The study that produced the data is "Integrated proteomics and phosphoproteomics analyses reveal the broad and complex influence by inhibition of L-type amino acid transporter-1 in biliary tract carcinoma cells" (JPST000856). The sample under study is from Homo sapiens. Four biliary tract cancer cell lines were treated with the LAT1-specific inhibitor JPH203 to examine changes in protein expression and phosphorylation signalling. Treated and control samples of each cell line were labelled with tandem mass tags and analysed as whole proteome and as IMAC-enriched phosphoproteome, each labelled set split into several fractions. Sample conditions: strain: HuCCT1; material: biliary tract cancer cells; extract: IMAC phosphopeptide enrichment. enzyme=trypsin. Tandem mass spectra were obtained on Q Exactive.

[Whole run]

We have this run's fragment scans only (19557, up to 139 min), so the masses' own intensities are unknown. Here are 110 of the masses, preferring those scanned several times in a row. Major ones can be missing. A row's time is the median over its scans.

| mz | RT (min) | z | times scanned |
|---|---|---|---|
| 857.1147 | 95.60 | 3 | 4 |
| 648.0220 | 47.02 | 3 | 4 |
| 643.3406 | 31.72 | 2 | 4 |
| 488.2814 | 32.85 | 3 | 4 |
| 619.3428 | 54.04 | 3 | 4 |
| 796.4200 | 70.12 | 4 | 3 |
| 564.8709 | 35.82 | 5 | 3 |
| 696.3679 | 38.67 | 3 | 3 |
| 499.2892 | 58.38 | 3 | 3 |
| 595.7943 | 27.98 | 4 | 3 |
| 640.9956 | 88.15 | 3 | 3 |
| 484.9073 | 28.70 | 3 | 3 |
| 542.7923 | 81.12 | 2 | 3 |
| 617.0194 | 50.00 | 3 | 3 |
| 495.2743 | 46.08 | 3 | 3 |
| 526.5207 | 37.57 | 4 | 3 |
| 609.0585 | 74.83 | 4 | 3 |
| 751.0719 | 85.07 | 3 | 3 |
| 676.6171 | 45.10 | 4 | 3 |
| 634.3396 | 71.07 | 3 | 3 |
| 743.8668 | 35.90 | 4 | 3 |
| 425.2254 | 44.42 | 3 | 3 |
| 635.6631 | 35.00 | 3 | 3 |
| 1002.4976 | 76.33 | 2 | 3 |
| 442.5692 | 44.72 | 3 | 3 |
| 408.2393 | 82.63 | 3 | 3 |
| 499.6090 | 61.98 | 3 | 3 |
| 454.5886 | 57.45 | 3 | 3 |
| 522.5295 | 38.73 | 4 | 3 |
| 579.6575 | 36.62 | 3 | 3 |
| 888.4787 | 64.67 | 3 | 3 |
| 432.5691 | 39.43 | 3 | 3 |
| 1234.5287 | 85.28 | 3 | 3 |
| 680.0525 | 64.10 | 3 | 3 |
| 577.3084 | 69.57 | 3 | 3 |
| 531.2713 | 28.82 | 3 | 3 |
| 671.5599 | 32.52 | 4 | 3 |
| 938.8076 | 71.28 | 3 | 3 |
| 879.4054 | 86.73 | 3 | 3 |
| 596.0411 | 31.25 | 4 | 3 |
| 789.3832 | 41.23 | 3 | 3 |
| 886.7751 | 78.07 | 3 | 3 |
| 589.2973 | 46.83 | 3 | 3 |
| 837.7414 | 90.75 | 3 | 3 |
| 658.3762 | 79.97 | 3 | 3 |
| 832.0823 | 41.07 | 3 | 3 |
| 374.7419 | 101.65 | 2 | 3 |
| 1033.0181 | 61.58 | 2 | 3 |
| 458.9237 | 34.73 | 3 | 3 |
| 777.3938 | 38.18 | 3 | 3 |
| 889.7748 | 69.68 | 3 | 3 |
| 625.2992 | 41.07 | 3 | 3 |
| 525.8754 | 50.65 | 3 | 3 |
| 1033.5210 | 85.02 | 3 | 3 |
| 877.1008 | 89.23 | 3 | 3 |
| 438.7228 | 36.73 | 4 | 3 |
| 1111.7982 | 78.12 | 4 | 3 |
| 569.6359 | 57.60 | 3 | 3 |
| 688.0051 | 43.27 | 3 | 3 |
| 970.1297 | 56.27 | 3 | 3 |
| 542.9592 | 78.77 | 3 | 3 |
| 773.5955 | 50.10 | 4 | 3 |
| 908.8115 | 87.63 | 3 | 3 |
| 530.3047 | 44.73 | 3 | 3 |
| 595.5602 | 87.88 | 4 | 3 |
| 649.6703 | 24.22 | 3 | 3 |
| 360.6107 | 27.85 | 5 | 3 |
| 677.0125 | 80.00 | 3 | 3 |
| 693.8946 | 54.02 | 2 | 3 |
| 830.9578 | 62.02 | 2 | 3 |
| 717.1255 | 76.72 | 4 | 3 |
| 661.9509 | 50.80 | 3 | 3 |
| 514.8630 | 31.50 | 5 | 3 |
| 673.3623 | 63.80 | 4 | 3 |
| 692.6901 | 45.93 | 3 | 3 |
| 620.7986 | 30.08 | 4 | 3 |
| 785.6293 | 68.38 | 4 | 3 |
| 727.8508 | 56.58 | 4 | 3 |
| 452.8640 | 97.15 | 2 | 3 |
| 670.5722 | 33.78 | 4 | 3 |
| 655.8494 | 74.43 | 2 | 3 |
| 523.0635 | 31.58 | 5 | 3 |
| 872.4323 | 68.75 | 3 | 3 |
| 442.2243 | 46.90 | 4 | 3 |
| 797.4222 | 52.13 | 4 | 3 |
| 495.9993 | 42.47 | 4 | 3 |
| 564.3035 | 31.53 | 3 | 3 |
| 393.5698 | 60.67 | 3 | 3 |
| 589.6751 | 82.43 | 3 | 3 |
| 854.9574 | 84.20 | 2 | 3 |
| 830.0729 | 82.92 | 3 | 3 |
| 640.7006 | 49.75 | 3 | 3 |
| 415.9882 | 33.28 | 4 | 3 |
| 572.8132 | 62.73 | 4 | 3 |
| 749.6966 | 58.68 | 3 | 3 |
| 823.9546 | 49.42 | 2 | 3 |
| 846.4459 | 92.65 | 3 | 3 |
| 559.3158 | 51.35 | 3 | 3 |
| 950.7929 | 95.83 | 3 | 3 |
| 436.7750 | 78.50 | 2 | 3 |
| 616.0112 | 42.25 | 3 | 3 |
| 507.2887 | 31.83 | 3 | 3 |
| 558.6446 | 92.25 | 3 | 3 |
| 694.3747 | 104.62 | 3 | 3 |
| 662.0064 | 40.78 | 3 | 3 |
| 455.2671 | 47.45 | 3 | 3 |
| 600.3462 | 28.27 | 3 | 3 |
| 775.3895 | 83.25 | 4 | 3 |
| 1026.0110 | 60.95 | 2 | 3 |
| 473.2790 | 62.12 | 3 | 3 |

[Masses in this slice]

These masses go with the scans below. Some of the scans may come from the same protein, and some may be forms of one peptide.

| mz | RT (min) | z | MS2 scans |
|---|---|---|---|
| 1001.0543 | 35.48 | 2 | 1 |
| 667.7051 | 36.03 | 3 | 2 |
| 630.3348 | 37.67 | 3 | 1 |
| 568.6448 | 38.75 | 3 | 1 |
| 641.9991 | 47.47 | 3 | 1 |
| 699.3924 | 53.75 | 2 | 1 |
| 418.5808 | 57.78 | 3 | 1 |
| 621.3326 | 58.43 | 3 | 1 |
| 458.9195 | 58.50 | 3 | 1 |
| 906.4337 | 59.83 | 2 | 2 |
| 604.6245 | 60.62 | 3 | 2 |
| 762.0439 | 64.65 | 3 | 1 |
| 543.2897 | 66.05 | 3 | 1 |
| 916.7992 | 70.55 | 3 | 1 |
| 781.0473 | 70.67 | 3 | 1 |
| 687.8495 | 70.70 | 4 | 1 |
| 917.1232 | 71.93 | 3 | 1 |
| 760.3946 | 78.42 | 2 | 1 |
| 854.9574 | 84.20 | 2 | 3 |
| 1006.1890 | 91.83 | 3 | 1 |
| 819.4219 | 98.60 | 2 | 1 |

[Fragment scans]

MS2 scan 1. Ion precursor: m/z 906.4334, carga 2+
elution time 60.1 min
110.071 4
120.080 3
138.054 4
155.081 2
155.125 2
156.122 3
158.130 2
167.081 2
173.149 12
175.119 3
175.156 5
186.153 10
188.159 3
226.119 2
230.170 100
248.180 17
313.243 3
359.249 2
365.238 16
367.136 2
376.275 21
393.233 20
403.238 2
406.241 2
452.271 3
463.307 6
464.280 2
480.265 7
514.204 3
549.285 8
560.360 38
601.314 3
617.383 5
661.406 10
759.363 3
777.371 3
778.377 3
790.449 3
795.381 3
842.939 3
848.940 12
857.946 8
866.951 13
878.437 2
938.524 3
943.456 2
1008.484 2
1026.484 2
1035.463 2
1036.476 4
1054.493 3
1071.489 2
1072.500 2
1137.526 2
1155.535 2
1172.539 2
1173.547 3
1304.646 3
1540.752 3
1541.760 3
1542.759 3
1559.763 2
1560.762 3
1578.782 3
Peptide call: [TMT6plex]-YSS[Phospho]GGNFETPSK[TMT6plex] [0.95]
Peaks accounted for:
Imm-F	120.08
whole tag	230.17
y1-NH3	359.25
a1	365.24
y1	376.28
b1	393.23
a2	452.27
y2	463.31
b2	480.27
b3-H3PO4	549.29
y3	560.36
y4	661.41
b6-H3PO4	777.37
y5	790.45

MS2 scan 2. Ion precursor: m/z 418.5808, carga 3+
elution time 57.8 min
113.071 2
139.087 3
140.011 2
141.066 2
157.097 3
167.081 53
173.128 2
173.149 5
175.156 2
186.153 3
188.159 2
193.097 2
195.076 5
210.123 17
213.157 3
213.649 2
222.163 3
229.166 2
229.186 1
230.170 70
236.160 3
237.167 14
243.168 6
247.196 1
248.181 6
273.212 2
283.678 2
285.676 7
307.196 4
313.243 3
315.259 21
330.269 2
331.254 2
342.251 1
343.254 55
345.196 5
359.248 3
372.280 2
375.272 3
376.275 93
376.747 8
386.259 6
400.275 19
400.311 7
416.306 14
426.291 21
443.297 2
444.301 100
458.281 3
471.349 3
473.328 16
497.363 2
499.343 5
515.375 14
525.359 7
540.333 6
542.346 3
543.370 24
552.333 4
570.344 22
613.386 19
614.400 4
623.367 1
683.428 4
Peptide call: [TMT6plex]-LTVAS[Phospho]PK[TMT6plex] [0.99]
Peaks accounted for:
whole tag	230.17
y2++	237.17
y4-H3PO4++	307.20
a1	315.26
b1	343.25
y1-NH3	359.25
y1	376.28
a2	416.31
b2-H2O	426.29
b2	444.30
y2	473.33
a3	515.38
b3-H2O	525.36
y3-H3PO4	542.35
b3	543.37
y4-H3PO4	613.39
b5-H3PO4	683.43

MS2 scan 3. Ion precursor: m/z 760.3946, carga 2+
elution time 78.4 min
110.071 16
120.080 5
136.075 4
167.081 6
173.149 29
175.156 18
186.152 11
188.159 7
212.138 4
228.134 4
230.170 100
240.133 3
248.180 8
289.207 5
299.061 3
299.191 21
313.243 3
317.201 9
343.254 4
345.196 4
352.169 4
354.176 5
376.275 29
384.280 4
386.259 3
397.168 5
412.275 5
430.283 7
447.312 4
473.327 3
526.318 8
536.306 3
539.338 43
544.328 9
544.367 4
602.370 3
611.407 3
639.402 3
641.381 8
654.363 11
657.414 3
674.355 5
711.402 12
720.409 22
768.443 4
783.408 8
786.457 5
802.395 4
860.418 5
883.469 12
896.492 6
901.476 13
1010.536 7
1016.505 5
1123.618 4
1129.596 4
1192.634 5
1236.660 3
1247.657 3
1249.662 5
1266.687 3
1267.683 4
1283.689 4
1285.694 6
Peptide call: [TMT6plex]-S[Phospho]LNLEDYK[TMT6plex] [0.99]
Peaks accounted for:
Imm-Y	136.08
whole tag	230.17
y1	376.28
b1	397.17
b2-H3PO4	412.28
b3-H3PO4	526.32
y2	539.34
b4-H3PO4	639.40
y3	654.36
precursor-H3PO4++	711.40
b5-H3PO4	768.44
y4	783.41
b6-H3PO4	883.47
y5	896.49
y6	1010.54
y7	1123.62

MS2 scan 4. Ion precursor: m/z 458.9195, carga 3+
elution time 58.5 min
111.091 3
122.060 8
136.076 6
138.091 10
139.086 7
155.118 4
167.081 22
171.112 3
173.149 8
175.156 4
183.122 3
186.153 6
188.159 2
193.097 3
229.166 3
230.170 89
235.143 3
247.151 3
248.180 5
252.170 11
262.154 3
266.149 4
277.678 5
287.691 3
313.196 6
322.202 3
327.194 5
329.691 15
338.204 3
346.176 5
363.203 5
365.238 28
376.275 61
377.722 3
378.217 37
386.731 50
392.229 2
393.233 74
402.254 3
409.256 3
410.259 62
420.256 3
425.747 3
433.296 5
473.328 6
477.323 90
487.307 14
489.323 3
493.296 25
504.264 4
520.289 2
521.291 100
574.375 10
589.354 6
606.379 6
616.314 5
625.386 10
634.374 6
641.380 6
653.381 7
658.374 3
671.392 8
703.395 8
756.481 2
Peptide call: [TMT6plex]-YQLS[Phospho]PTK[TMT6plex] [0.99]
Peaks accounted for:
Imm-Y	136.08
whole tag	230.17
y3++	287.69
y4-H3PO4++	322.20
a1	365.24
y1	376.28
b1	393.23
y2	477.32
a2	493.30
b2-NH3	504.26
b2	521.29
y3	574.38
a3	606.38
b3	634.37
b4-H3PO4	703.40
y5-H3PO4	756.48

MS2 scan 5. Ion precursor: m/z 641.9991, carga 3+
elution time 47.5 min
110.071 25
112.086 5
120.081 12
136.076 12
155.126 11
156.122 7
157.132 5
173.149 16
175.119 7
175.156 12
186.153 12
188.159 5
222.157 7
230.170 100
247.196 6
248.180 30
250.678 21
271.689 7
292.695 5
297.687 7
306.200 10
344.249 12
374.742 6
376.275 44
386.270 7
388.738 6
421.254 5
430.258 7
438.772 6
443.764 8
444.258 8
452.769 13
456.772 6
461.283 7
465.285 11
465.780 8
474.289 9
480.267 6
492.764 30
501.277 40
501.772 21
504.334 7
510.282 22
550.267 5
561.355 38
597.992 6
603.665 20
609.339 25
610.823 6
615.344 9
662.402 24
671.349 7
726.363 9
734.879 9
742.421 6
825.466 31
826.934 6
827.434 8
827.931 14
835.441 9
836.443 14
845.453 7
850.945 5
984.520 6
Peptide call: [TMT6plex]-RRS[Phospho]FQDYTGQK[TMT6plex] [0.98]
Peaks accounted for:
Imm-R-NH3	112.09
Imm-F	120.08
Imm-Y	136.08
whole tag	230.17
b2++	271.69
b3-H3PO4++	306.20
y1	376.28
b1	386.27
b5-H3PO4++	443.76
b6-H3PO4++	501.28
y2	504.33
b6++	550.27
y3	561.36
precursor-H3PO4+++	609.34
y4	662.40
y5	825.47

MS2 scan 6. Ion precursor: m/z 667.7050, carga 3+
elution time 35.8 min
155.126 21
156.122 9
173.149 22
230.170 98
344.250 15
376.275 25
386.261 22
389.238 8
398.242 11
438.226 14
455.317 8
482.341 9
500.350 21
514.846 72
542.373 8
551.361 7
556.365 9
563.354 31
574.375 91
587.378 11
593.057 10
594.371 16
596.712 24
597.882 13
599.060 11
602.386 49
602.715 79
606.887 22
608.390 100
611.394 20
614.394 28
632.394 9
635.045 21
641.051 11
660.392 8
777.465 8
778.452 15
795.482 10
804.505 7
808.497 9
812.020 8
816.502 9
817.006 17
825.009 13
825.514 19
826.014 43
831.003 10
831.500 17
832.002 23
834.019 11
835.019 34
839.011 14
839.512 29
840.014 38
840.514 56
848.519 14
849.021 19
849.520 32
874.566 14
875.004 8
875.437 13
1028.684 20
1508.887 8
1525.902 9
Peptide call: [TMT6plex]-RRS[Phospho]PS[Phospho]PK[TMT6plex]PTK[TMT6plex] [0.99]
Peaks accounted for:
whole tag	230.17
y1	376.28
b5-H3PO4++	438.23
y5++	514.85
b2	542.37
y3-H2O	556.37
y3	574.38
y7-H3PO4++	597.88
b3-H3PO4	611.39
precursor-H3PO4+++	635.05
b5-H3PO4	875.44
y5	1028.68

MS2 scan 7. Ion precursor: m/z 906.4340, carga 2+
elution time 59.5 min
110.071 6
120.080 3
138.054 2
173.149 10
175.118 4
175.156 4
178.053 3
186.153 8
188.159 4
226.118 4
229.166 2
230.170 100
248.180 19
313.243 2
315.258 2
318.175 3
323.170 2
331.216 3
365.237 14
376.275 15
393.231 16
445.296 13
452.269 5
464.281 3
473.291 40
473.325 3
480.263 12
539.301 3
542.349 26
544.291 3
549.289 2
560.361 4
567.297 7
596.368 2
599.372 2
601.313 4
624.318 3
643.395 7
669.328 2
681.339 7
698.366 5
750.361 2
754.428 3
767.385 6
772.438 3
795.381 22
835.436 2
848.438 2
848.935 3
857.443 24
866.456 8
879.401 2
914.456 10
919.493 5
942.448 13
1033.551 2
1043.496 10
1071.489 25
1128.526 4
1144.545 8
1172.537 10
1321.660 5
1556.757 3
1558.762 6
The same precursor as scan 1. A modification may sit on another residue here, which would move the fragments between the two sites. Shared peaks include that scan's b1, b2 and y1.
Peptide call: [TMT6plex]-YSSGGNFETPS[Phospho]K[TMT6plex] [0.98]
Peaks accounted for:
Imm-F	120.08
whole tag	230.17
a1	365.24
y1	376.28
b1	393.23
y2-H3PO4	445.30
a2	452.27
b2	480.26
a3	539.30
y3-H3PO4	542.35
b3-H2O	549.29
b3	567.30
b4	624.32
y4-H3PO4	643.40
b5	681.34
a6	767.39
y5-H3PO4	772.44
b6	795.38
precursor-H3PO4++	857.44
a7	914.46
b7	942.45
y7-H3PO4	1033.55
a8	1043.50
b8	1071.49
a9	1144.55
b9	1172.54
y11-H3PO4	1321.66

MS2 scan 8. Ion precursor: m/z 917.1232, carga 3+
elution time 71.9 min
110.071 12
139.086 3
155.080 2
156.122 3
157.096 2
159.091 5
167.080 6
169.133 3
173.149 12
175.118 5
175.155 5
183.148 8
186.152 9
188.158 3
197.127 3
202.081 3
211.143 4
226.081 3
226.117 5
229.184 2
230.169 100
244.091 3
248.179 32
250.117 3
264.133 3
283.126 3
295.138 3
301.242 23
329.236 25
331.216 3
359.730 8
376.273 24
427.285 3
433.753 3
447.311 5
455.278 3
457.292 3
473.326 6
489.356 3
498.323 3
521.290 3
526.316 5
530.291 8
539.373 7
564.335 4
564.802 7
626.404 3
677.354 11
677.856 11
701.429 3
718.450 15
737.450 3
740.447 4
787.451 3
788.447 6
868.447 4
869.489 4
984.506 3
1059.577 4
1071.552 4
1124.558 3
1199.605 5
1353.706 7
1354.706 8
Peptide call: [TMT6plex]-VPLSNENSQVPQS[Phospho]PEDWRK[TMT6plex] picked at isotope +1 [0.85]; alternatively something else [0.15]
Peaks accounted for:
Imm-W	159.09
whole tag	230.17
a1	301.24
b1	329.24
y3++	359.73
y1	376.27
y6-H2O++	521.29
y6++	530.29
b3	539.37
y7-H3PO4++	564.80
b4	626.40
y9-H3PO4++	677.35
y9-H3PO4++ 13C	677.86
y3-NH3	701.43
y3	718.45
b5	740.45
b6	869.49
y6	1059.58
y9-H3PO4	1353.71
y9-H3PO4 13C	1354.71

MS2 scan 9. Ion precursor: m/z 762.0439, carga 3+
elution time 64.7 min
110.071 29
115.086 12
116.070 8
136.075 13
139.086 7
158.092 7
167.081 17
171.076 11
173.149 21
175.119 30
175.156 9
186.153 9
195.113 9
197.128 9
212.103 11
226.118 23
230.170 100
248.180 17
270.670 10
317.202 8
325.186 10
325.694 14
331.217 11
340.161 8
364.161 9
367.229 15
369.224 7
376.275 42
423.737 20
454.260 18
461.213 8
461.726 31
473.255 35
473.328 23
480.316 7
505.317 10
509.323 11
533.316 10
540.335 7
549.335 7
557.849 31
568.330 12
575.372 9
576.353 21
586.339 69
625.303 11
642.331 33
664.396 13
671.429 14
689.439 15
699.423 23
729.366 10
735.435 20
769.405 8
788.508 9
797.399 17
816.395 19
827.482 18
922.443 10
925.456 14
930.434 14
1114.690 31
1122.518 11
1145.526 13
Peptide call: [TMT6plex]-SSS[Phospho]LIQLTSQNSSPNQQR [0.65]; alternatively [TMT6plex]-SS[Phospho]SLIQLTSQNSSPNQQR [0.30]
The fragments leave the site open.
Fragments explained for the leading candidate:
y1-NH3	158.09
y1	175.12
whole tag	230.17
b1	317.20
int. PNQ	340.16
b3-H3PO4	473.26
b4-H3PO4	586.34
y5-NH3	625.30
y5	642.33
b5-H3PO4	699.42
y6	729.37
a5	769.41
b5	797.40
y7	816.40
b6-H3PO4	827.48
b6	925.46
y8	930.43
y10	1145.53

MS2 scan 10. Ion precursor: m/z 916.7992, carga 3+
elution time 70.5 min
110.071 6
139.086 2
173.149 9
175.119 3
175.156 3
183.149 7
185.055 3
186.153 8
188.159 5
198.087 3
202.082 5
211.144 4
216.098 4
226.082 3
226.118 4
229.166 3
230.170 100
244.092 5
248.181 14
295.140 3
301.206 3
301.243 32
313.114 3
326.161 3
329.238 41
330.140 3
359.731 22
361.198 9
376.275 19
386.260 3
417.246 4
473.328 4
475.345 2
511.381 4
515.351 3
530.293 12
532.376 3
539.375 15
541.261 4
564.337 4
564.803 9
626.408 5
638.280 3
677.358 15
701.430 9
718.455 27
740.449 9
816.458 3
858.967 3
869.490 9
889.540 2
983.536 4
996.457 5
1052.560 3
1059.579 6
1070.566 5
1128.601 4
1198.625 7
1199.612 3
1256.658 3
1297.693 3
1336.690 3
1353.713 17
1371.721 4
Peptide call: [TMT6plex]-VPLSNENSQVPQS[Phospho]PEDWRK[TMT6plex] [0.99]
Peaks accounted for:
int. PL-CO	183.15
int. SQ-H2O	198.09
int. SN	202.08
int. PL	211.14
int. SQ	216.10
int. NE-H2O	226.08
int. PQ	226.12
whole tag	230.17
int. NE	244.09
a1	301.24
b1	329.24
int. NSQ	330.14
y3++	359.73
y1	376.28
y4++	417.25
a3	511.38
y2-NH3	515.35
y6++	530.29
y2	532.38
b3	539.38
int. PLSNE	541.26
y7-H3PO4++	564.80
b4	626.41
y9-H3PO4++	677.36
y3-NH3	701.43
y3	718.46
b5	740.45
y4-NH3	816.46
b6	869.49
b7	983.54
y14-NH3++	996.46
b8-H2O	1052.56
y6	1059.58
b8	1070.57
y7-H3PO4	1128.60
b9	1198.63
y8-H3PO4	1256.66
b10	1297.69
y9-H3PO4	1353.71

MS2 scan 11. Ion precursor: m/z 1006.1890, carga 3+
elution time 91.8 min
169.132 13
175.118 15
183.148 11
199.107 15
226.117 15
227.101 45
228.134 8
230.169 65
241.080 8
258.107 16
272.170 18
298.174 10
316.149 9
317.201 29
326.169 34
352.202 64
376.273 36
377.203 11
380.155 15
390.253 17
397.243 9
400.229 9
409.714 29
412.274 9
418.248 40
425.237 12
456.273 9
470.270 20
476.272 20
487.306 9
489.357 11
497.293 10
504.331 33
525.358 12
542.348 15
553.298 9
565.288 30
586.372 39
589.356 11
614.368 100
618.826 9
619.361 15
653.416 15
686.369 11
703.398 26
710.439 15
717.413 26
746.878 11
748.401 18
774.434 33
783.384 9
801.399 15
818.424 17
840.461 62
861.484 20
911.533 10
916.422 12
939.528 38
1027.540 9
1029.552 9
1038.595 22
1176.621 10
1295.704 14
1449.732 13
Peptide call: [TMT6plex]-STPVPEVVQELPLTS[Phospho]PVDDFRQPR picked at isotope +1 [0.85]; alternatively [TMT6plex]-STPVPEVVQELPLT[Phospho]SPVDDFRQPR picked at isotope +1 [0.15]
The fragments leave the site open.
Fragments explained for the leading candidate:
y1	175.12
int. TP	199.11
int. QP	226.12
int. PE	227.10
int. VQ	228.13
whole tag	230.17
int. QE	258.11
y2	272.17
int. TPV	298.17
b1	317.20
int. VPE	326.17
y5++	352.20
a2	390.25
y3	400.23
y6++	409.71
b2	418.25
int. VPEV	425.24
a3	487.31
b3-H2O	497.29
int. PEVVQ	553.30
y9++	565.29
a4	586.37
b4	614.37
y5-NH3	686.37
y5	703.40
y6-NH3	801.40
y6	818.42
b6	840.46
a7	911.53
y7-NH3	916.42
b7	939.53
b8	1038.60
b10	1295.70

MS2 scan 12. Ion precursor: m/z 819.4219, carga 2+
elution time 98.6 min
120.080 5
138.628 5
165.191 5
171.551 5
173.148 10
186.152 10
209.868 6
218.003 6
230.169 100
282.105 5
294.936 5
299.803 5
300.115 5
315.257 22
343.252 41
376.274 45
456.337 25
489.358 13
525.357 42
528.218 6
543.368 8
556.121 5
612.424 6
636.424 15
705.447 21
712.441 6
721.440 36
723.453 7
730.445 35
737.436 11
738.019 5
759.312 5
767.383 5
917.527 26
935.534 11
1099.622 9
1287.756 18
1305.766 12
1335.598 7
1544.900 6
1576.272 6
Peptide call: [TMT6plex]-ILS[Phospho]PDS[Phospho]FIK[TMT6plex] [0.99]
Peaks accounted for:
Imm-F	120.08
whole tag	230.17
a1	315.26
b1	343.25
y1	376.27
b2	456.34
y2	489.36
b3-H3PO4	525.36
y3	636.42
y4-H3PO4	705.45
b5-H3PO4	737.44
y6-H3PO4	917.53

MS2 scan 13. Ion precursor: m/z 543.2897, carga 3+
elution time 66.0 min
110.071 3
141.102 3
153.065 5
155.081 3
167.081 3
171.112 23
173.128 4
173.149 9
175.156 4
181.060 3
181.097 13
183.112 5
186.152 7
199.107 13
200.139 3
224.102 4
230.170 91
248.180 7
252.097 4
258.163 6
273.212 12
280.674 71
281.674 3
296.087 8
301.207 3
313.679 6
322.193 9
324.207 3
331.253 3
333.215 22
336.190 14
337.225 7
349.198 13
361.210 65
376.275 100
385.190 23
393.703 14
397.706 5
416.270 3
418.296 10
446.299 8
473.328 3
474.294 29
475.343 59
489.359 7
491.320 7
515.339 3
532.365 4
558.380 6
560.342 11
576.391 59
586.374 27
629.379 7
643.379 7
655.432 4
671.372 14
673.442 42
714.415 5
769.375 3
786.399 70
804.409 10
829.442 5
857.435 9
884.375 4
Peptide call: [TMT6plex]-MLS[Phospho]QDAPTVK[TMT6plex] [0.99]
Peaks accounted for:
int. PT-CO	171.11
int. PT-H2O	181.10
int. PT	199.11
whole tag	230.17
a1	333.22
y4++	337.23
b1	361.21
y1	376.28
a2	446.30
b2	474.29
y2	475.34
y3-H2O	558.38
y3	576.39
y4-H2O	655.43
b4-H3PO4	671.37
y4	673.44
b5-H3PO4	786.40
b6-H3PO4	857.44
b5	884.38

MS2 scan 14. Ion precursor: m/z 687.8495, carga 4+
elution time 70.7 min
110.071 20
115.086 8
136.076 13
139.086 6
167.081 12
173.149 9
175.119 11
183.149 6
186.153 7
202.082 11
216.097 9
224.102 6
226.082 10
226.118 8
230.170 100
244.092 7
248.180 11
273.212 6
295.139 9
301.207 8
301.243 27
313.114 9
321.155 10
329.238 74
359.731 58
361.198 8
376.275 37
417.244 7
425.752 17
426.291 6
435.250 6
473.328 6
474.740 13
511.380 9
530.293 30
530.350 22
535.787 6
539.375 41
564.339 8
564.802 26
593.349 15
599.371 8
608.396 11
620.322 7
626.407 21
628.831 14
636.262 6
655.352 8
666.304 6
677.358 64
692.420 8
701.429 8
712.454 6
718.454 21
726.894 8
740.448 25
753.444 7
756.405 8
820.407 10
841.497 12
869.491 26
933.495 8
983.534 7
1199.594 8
The same neutral mass as scan 10, at another charge and at about the same time. The peaks in common include that scan's b5, b6, b7, y1, y3, y3++, y4++ and y6++.
Peptide call: [TMT6plex]-VPLSNENSQVPQS[Phospho]PEDWRK[TMT6plex] [0.99]
Peaks accounted for:
int. SN	202.08
int. SQ	216.10
int. NE-H2O	226.08
int. PQ	226.12
whole tag	230.17
int. NE	244.09
a1	301.24
b1	329.24
y3++	359.73
y1	376.28
y4++	417.24
b2	426.29
a3	511.38
y6++	530.29
b3	539.38
y7-H3PO4++	564.80
b4-H2O	608.40
b4	626.41
y8-H3PO4++	628.83
y9-H3PO4++	677.36
y3-NH3	701.43
a5	712.45
y3	718.45
y10-H3PO4++	726.89
b5	740.45
a6	841.50
b6	869.49
b7	983.53

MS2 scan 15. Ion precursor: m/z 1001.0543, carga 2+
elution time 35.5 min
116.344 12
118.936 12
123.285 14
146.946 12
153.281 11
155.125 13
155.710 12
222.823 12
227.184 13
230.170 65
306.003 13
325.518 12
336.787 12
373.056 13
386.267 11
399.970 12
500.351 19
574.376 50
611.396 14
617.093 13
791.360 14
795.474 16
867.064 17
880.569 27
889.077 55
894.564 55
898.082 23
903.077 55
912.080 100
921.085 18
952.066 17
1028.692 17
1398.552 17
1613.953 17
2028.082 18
Peptide call: [TMT6plex]-RRS[Phospho]PS[Phospho]PK[TMT6plex]PTK[TMT6plex] [0.90]
Peaks accounted for:
whole tag	230.17
b1	386.27
y3	574.38
b3-H3PO4	611.40
precursor-H3PO4++	952.07
y5	1028.69

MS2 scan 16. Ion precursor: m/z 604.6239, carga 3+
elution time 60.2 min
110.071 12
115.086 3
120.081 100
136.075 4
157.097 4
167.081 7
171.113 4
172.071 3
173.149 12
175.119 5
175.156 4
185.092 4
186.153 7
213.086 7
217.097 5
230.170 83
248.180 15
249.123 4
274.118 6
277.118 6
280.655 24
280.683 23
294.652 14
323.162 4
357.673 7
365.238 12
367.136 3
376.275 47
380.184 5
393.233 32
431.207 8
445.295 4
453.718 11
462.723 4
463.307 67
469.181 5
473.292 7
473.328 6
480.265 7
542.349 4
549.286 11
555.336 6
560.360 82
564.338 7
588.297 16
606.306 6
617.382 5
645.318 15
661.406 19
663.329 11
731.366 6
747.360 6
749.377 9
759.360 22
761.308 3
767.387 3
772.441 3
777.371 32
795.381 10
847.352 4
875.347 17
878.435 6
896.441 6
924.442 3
Same neutral mass as scan 1, at another charge and at about the same time. The peaks in common include that scan's b1, b2, y1, y2, y3 and y4.
Peptide call: [TMT6plex]-YSS[Phospho]GGNFETPSK[TMT6plex] [0.95]
Peaks accounted for:
Imm-F	120.08
Imm-Y	136.08
int. PS-CO	157.10
int. PS-H2O	167.08
int. GN	172.07
int. PS	185.09
whole tag	230.17
int. FE-CO	249.12
int. FE	277.12
y3++	280.68
a1	365.24
y1	376.28
b1	393.23
y2-H2O	445.30
y2	463.31
b2	480.27
y3-H2O	542.35
b3-H3PO4	549.29
y3	560.36
b4-H3PO4	606.31
y4	661.41
b5-H3PO4	663.33
b5	761.31
y5-H2O	772.44
b6-H3PO4	777.37
a6	847.35
b6	875.35
b7-H3PO4	924.44

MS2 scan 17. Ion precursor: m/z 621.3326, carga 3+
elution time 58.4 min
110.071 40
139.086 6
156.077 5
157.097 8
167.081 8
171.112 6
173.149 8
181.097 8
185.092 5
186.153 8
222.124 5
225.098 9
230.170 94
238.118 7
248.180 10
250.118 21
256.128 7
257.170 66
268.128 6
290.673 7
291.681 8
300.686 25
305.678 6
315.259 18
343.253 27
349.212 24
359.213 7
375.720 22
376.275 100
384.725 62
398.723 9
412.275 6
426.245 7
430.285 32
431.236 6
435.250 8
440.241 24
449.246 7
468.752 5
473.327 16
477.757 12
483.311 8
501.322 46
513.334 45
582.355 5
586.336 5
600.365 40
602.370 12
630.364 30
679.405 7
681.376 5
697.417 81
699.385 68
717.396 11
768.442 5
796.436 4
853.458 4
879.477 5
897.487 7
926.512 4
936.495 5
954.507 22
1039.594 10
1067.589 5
Peptide call: [TMT6plex]-ISAES[Phospho]PTGLPSHK[TMT6plex] [0.65]; alternatively [TMT6plex]-ISAESPT[Phospho]GLPSHK[TMT6plex] [0.30]
The fragments leave the site open.
Fragments explained for the leading candidate:
Imm-H	110.07
int. PS-CO	157.10
int. PS-H2O	167.08
int. GL	171.11
int. PS	185.09
int. SH	225.10
whole tag	230.17
int. PTG-H2O	238.12
int. PTG	256.13
y2++	257.17
y3-H2O++	291.68
y3++	300.69
a1	315.26
b1	343.25
y4++	349.21
y1	376.28
b2-H2O	412.28
b2	430.29
a3	473.33
b3-H2O	483.31
b3	501.32
y2	513.33
y3-H2O	582.36
y3	600.37
a4	602.37
b4	630.36
y4-H2O	679.41
y4	697.42
b5-H3PO4	699.39
b6-H3PO4	796.44
b7-H3PO4	897.49
b8-H3PO4	954.51
b9-H3PO4	1067.59

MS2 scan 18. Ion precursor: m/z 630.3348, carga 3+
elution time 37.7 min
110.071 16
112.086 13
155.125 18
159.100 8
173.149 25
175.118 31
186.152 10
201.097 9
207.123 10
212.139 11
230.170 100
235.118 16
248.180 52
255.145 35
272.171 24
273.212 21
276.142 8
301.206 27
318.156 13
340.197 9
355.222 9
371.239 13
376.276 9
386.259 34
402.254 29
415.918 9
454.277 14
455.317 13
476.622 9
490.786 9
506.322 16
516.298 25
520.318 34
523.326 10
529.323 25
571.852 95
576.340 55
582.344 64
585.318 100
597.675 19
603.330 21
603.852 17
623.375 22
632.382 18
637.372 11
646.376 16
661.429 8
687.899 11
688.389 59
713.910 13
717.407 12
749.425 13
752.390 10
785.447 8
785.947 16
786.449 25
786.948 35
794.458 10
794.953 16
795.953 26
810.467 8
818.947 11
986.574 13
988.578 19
Peptide call: [TMT6plex]-ATNS[Phospho]PK[TMT6plex]PHM[Oxidation]VPR [0.99]
Peaks accounted for:
Imm-H	110.07
Imm-R-NH3	112.09
y1	175.12
whole tag	230.17
y2-NH3	255.15
y2	272.17
a1	273.21
b1	301.21
y3	371.24
b2	402.25
y4-CH4SO	454.28
b3	516.30
b6-H3PO4++	520.32
y8-CH4SO++	571.85
b4-H3PO4	585.32
precursor-H3PO4+++	597.68
y8++	603.85
b8-H3PO4++	637.37
y6-CH4SO	688.39
y6	752.39

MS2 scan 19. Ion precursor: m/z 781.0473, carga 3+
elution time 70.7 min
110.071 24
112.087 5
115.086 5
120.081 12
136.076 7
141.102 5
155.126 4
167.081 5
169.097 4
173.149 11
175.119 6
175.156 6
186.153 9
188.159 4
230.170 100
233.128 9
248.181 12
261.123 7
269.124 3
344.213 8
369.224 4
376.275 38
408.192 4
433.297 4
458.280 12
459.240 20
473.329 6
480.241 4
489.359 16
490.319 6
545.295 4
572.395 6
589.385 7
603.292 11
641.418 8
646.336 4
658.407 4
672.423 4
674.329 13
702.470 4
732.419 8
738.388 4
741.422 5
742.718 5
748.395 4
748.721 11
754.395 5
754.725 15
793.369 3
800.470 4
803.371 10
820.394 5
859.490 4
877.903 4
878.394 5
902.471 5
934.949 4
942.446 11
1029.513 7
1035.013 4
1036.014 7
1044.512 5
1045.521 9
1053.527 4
Peptide call: [TMT6plex]-NDGSAERPYFMSST[Phospho]LK[TMT6plex] [0.60]; alternatively [TMT6plex]-NDGSAERPYFMSS[Phospho]TLK[TMT6plex] [0.20]; alternatively [TMT6plex]-NDGSAERPYFMS[Phospho]STLK[TMT6plex] [0.15]
The fragments leave the site open.
Fragments explained for the leading candidate:
Imm-R-NH3	112.09
Imm-F	120.08
Imm-Y	136.08
whole tag	230.17
b1	344.21
y1	376.28
int. PYF	408.19
b2	459.24
b7++	480.24
y2	489.36
y3-H3PO4	572.40
b4	603.29
a5	646.34
b5	674.33
precursor-H3PO4+++	748.40
b6	803.37
b14-H3PO4++	877.90
b7-NH3	942.45

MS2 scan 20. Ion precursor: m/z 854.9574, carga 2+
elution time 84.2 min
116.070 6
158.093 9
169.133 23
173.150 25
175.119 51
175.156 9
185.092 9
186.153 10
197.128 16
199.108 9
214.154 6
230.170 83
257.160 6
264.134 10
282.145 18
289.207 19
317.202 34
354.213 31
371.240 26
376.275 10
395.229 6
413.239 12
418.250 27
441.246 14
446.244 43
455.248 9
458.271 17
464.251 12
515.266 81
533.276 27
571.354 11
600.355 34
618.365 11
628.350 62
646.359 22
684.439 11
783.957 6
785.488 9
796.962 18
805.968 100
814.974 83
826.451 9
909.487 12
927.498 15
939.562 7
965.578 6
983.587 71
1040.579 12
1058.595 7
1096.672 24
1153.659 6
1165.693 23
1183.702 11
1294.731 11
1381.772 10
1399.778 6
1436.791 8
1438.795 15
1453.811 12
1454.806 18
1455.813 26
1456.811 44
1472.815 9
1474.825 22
Peptide call: no confident match

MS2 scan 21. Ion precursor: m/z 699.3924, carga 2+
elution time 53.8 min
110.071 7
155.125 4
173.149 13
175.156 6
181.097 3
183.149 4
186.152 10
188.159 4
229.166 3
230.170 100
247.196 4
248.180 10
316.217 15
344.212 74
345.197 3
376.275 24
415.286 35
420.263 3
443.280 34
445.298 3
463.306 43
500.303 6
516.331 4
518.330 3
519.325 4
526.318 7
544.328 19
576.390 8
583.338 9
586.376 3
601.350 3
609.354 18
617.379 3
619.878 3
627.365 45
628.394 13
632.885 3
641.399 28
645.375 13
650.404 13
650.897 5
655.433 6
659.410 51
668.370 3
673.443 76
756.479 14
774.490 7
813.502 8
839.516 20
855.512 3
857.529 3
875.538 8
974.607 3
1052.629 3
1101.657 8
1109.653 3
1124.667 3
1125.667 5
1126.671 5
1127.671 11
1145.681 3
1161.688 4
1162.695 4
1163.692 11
Peptide call: [TMT6plex]-NVTT[Phospho]PISK[TMT6plex] [0.95]
Peaks accounted for:
whole tag	230.17
a1	316.22
b1	344.21
y1	376.28
a2	415.29
b2	443.28
y2-H2O	445.30
y2	463.31
a3	516.33
b3-H2O	526.32
b3	544.33
y3	576.39
b4-H3PO4	627.37
precursor-H3PO4++	650.40
y4-H2O	655.43
y4	673.44
y5-H3PO4	756.48
y6-H3PO4	857.53

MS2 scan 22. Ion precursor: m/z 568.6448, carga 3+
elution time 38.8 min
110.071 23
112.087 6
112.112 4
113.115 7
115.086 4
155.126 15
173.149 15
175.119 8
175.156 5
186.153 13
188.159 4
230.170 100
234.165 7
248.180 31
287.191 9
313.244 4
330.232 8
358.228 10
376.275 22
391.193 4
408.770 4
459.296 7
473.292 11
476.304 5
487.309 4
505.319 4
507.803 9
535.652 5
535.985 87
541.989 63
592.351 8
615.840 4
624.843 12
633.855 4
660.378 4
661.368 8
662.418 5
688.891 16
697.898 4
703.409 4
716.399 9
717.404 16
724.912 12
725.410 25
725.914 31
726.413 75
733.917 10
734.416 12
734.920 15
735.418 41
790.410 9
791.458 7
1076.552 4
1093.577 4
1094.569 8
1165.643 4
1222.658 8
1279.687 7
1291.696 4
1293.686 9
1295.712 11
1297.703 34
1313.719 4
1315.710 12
Peptide call: [TMT6plex]-GATK[TMT6plex]ES[Phospho]SEK[TMT6plex] [0.98]
Peaks accounted for:
whole tag	230.17
b1	287.19
a2	330.23
b2	358.23
y1	376.28
b4++	408.77
b5++	473.29
y2-H2O	487.31
y2	505.32
b6-H3PO4++	507.80
precursor-H3PO4+++	535.99
y3	592.35
b8-H3PO4++	615.84
y8-H3PO4++	660.38
y4-H3PO4	661.37
y5-H3PO4	790.41
b6-H2O	1094.57

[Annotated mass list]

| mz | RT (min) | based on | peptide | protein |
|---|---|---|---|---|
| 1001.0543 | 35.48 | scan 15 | [TMT6plex]-RRS[Phospho]PS[Phospho]PK[TMT6plex]PTK[TMT6plex] | RNPS1 |
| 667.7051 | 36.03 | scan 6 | [TMT6plex]-RRS[Phospho]PS[Phospho]PK[TMT6plex]PTK[TMT6plex] | RNPS1 |
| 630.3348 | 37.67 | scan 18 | [TMT6plex]-ATNS[Phospho]PK[TMT6plex]PHM[Oxidation]VPR | ANKRD17 |
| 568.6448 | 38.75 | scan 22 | [TMT6plex]-GATK[TMT6plex]ES[Phospho]SEK[TMT6plex] | RNPS1 |
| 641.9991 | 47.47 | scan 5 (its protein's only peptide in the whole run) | [TMT6plex]-RRS[Phospho]FQDYTGQK[TMT6plex] | ZCCHC17 (rests on one peptide) |
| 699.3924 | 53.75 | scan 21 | [TMT6plex]-NVTT[Phospho]PISK[TMT6plex] | ASPM |
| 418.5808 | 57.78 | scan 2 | [TMT6plex]-LTVAS[Phospho]PK[TMT6plex] | ANKRD17 |
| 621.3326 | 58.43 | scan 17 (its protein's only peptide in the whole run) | [TMT6plex]-ISAES[Phospho]PTGLPSHK[TMT6plex] (site uncertain) | SYTL4 (rests on one peptide) |
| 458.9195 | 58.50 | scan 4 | [TMT6plex]-YQLS[Phospho]PTK[TMT6plex] | NBN |
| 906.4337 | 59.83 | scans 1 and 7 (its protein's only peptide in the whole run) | [TMT6plex]-YSSGGNFETPS[Phospho]K[TMT6plex] | OCLN (rests on one peptide) |
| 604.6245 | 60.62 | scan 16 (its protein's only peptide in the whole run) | [TMT6plex]-YSS[Phospho]GGNFETPSK[TMT6plex] | OCLN (rests on one peptide) |
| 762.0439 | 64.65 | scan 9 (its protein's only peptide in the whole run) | [TMT6plex]-SSS[Phospho]LIQLTSQNSSPNQQR (site uncertain) | CPSF4 (rests on one peptide) |
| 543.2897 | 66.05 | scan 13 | [TMT6plex]-MLS[Phospho]QDAPTVK[TMT6plex] | NBN |
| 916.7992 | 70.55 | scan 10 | [TMT6plex]-VPLSNENSQVPQS[Phospho]PEDWRK[TMT6plex] | ASPM |
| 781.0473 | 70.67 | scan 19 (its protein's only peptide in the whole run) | [TMT6plex]-NDGSAERPYFMSST[Phospho]LK[TMT6plex] (site uncertain) | SLC44A2 (rests on one peptide) |
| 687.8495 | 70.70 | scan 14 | [TMT6plex]-VPLSNENSQVPQS[Phospho]PEDWRK[TMT6plex] | ASPM |
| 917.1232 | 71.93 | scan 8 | [TMT6plex]-VPLSNENSQVPQS[Phospho]PEDWRK[TMT6plex] picked at isotope +1 | ASPM |
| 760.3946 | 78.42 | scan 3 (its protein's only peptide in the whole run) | [TMT6plex]-S[Phospho]LNLEDYK[TMT6plex] | RTF1 (rests on one peptide) |
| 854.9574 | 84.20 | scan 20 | unassigned | - |
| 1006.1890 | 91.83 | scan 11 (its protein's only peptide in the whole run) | [TMT6plex]-STPVPEVVQELPLTS[Phospho]PVDDFRQPR picked at isotope +1 (site uncertain) | OCLN (rests on one peptide) |
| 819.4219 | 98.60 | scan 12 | [TMT6plex]-ILS[Phospho]PDS[Phospho]FIK[TMT6plex] | ASPM |

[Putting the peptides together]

- Scans 1, 7, 11 and 16: 2 peptides of Occludin (OCLN, Q16625). These scans cover residues 344-379 of its 522 residues.
- Scans 2 and 18: 2 peptides of Ankyrin repeat domain-containing protein 17 (ANKRD17, O75179). These scans cover residues 1705-1711 and 1937-1948 of its 2603 residues.
- Scans 4 and 13: 2 peptides of Nibrin (NBN, O60934). These scans cover residues 395-404 and 429-435 of its 754 residues.
- Scans 6, 15 and 22: 2 peptides of RNA-binding protein with serine-rich domain 1 (RNPS1, Q15287). These scans cover residues 47-55 and 153-162 of its 305 residues.
- Scans 8, 10, 12, 14 and 21: 3 peptides of Abnormal spindle-like microcephaly-associated protein (ASPM, Q8IZT6). These scans cover residues 365-373, 413-431 and 619-626 of its 3477 residues.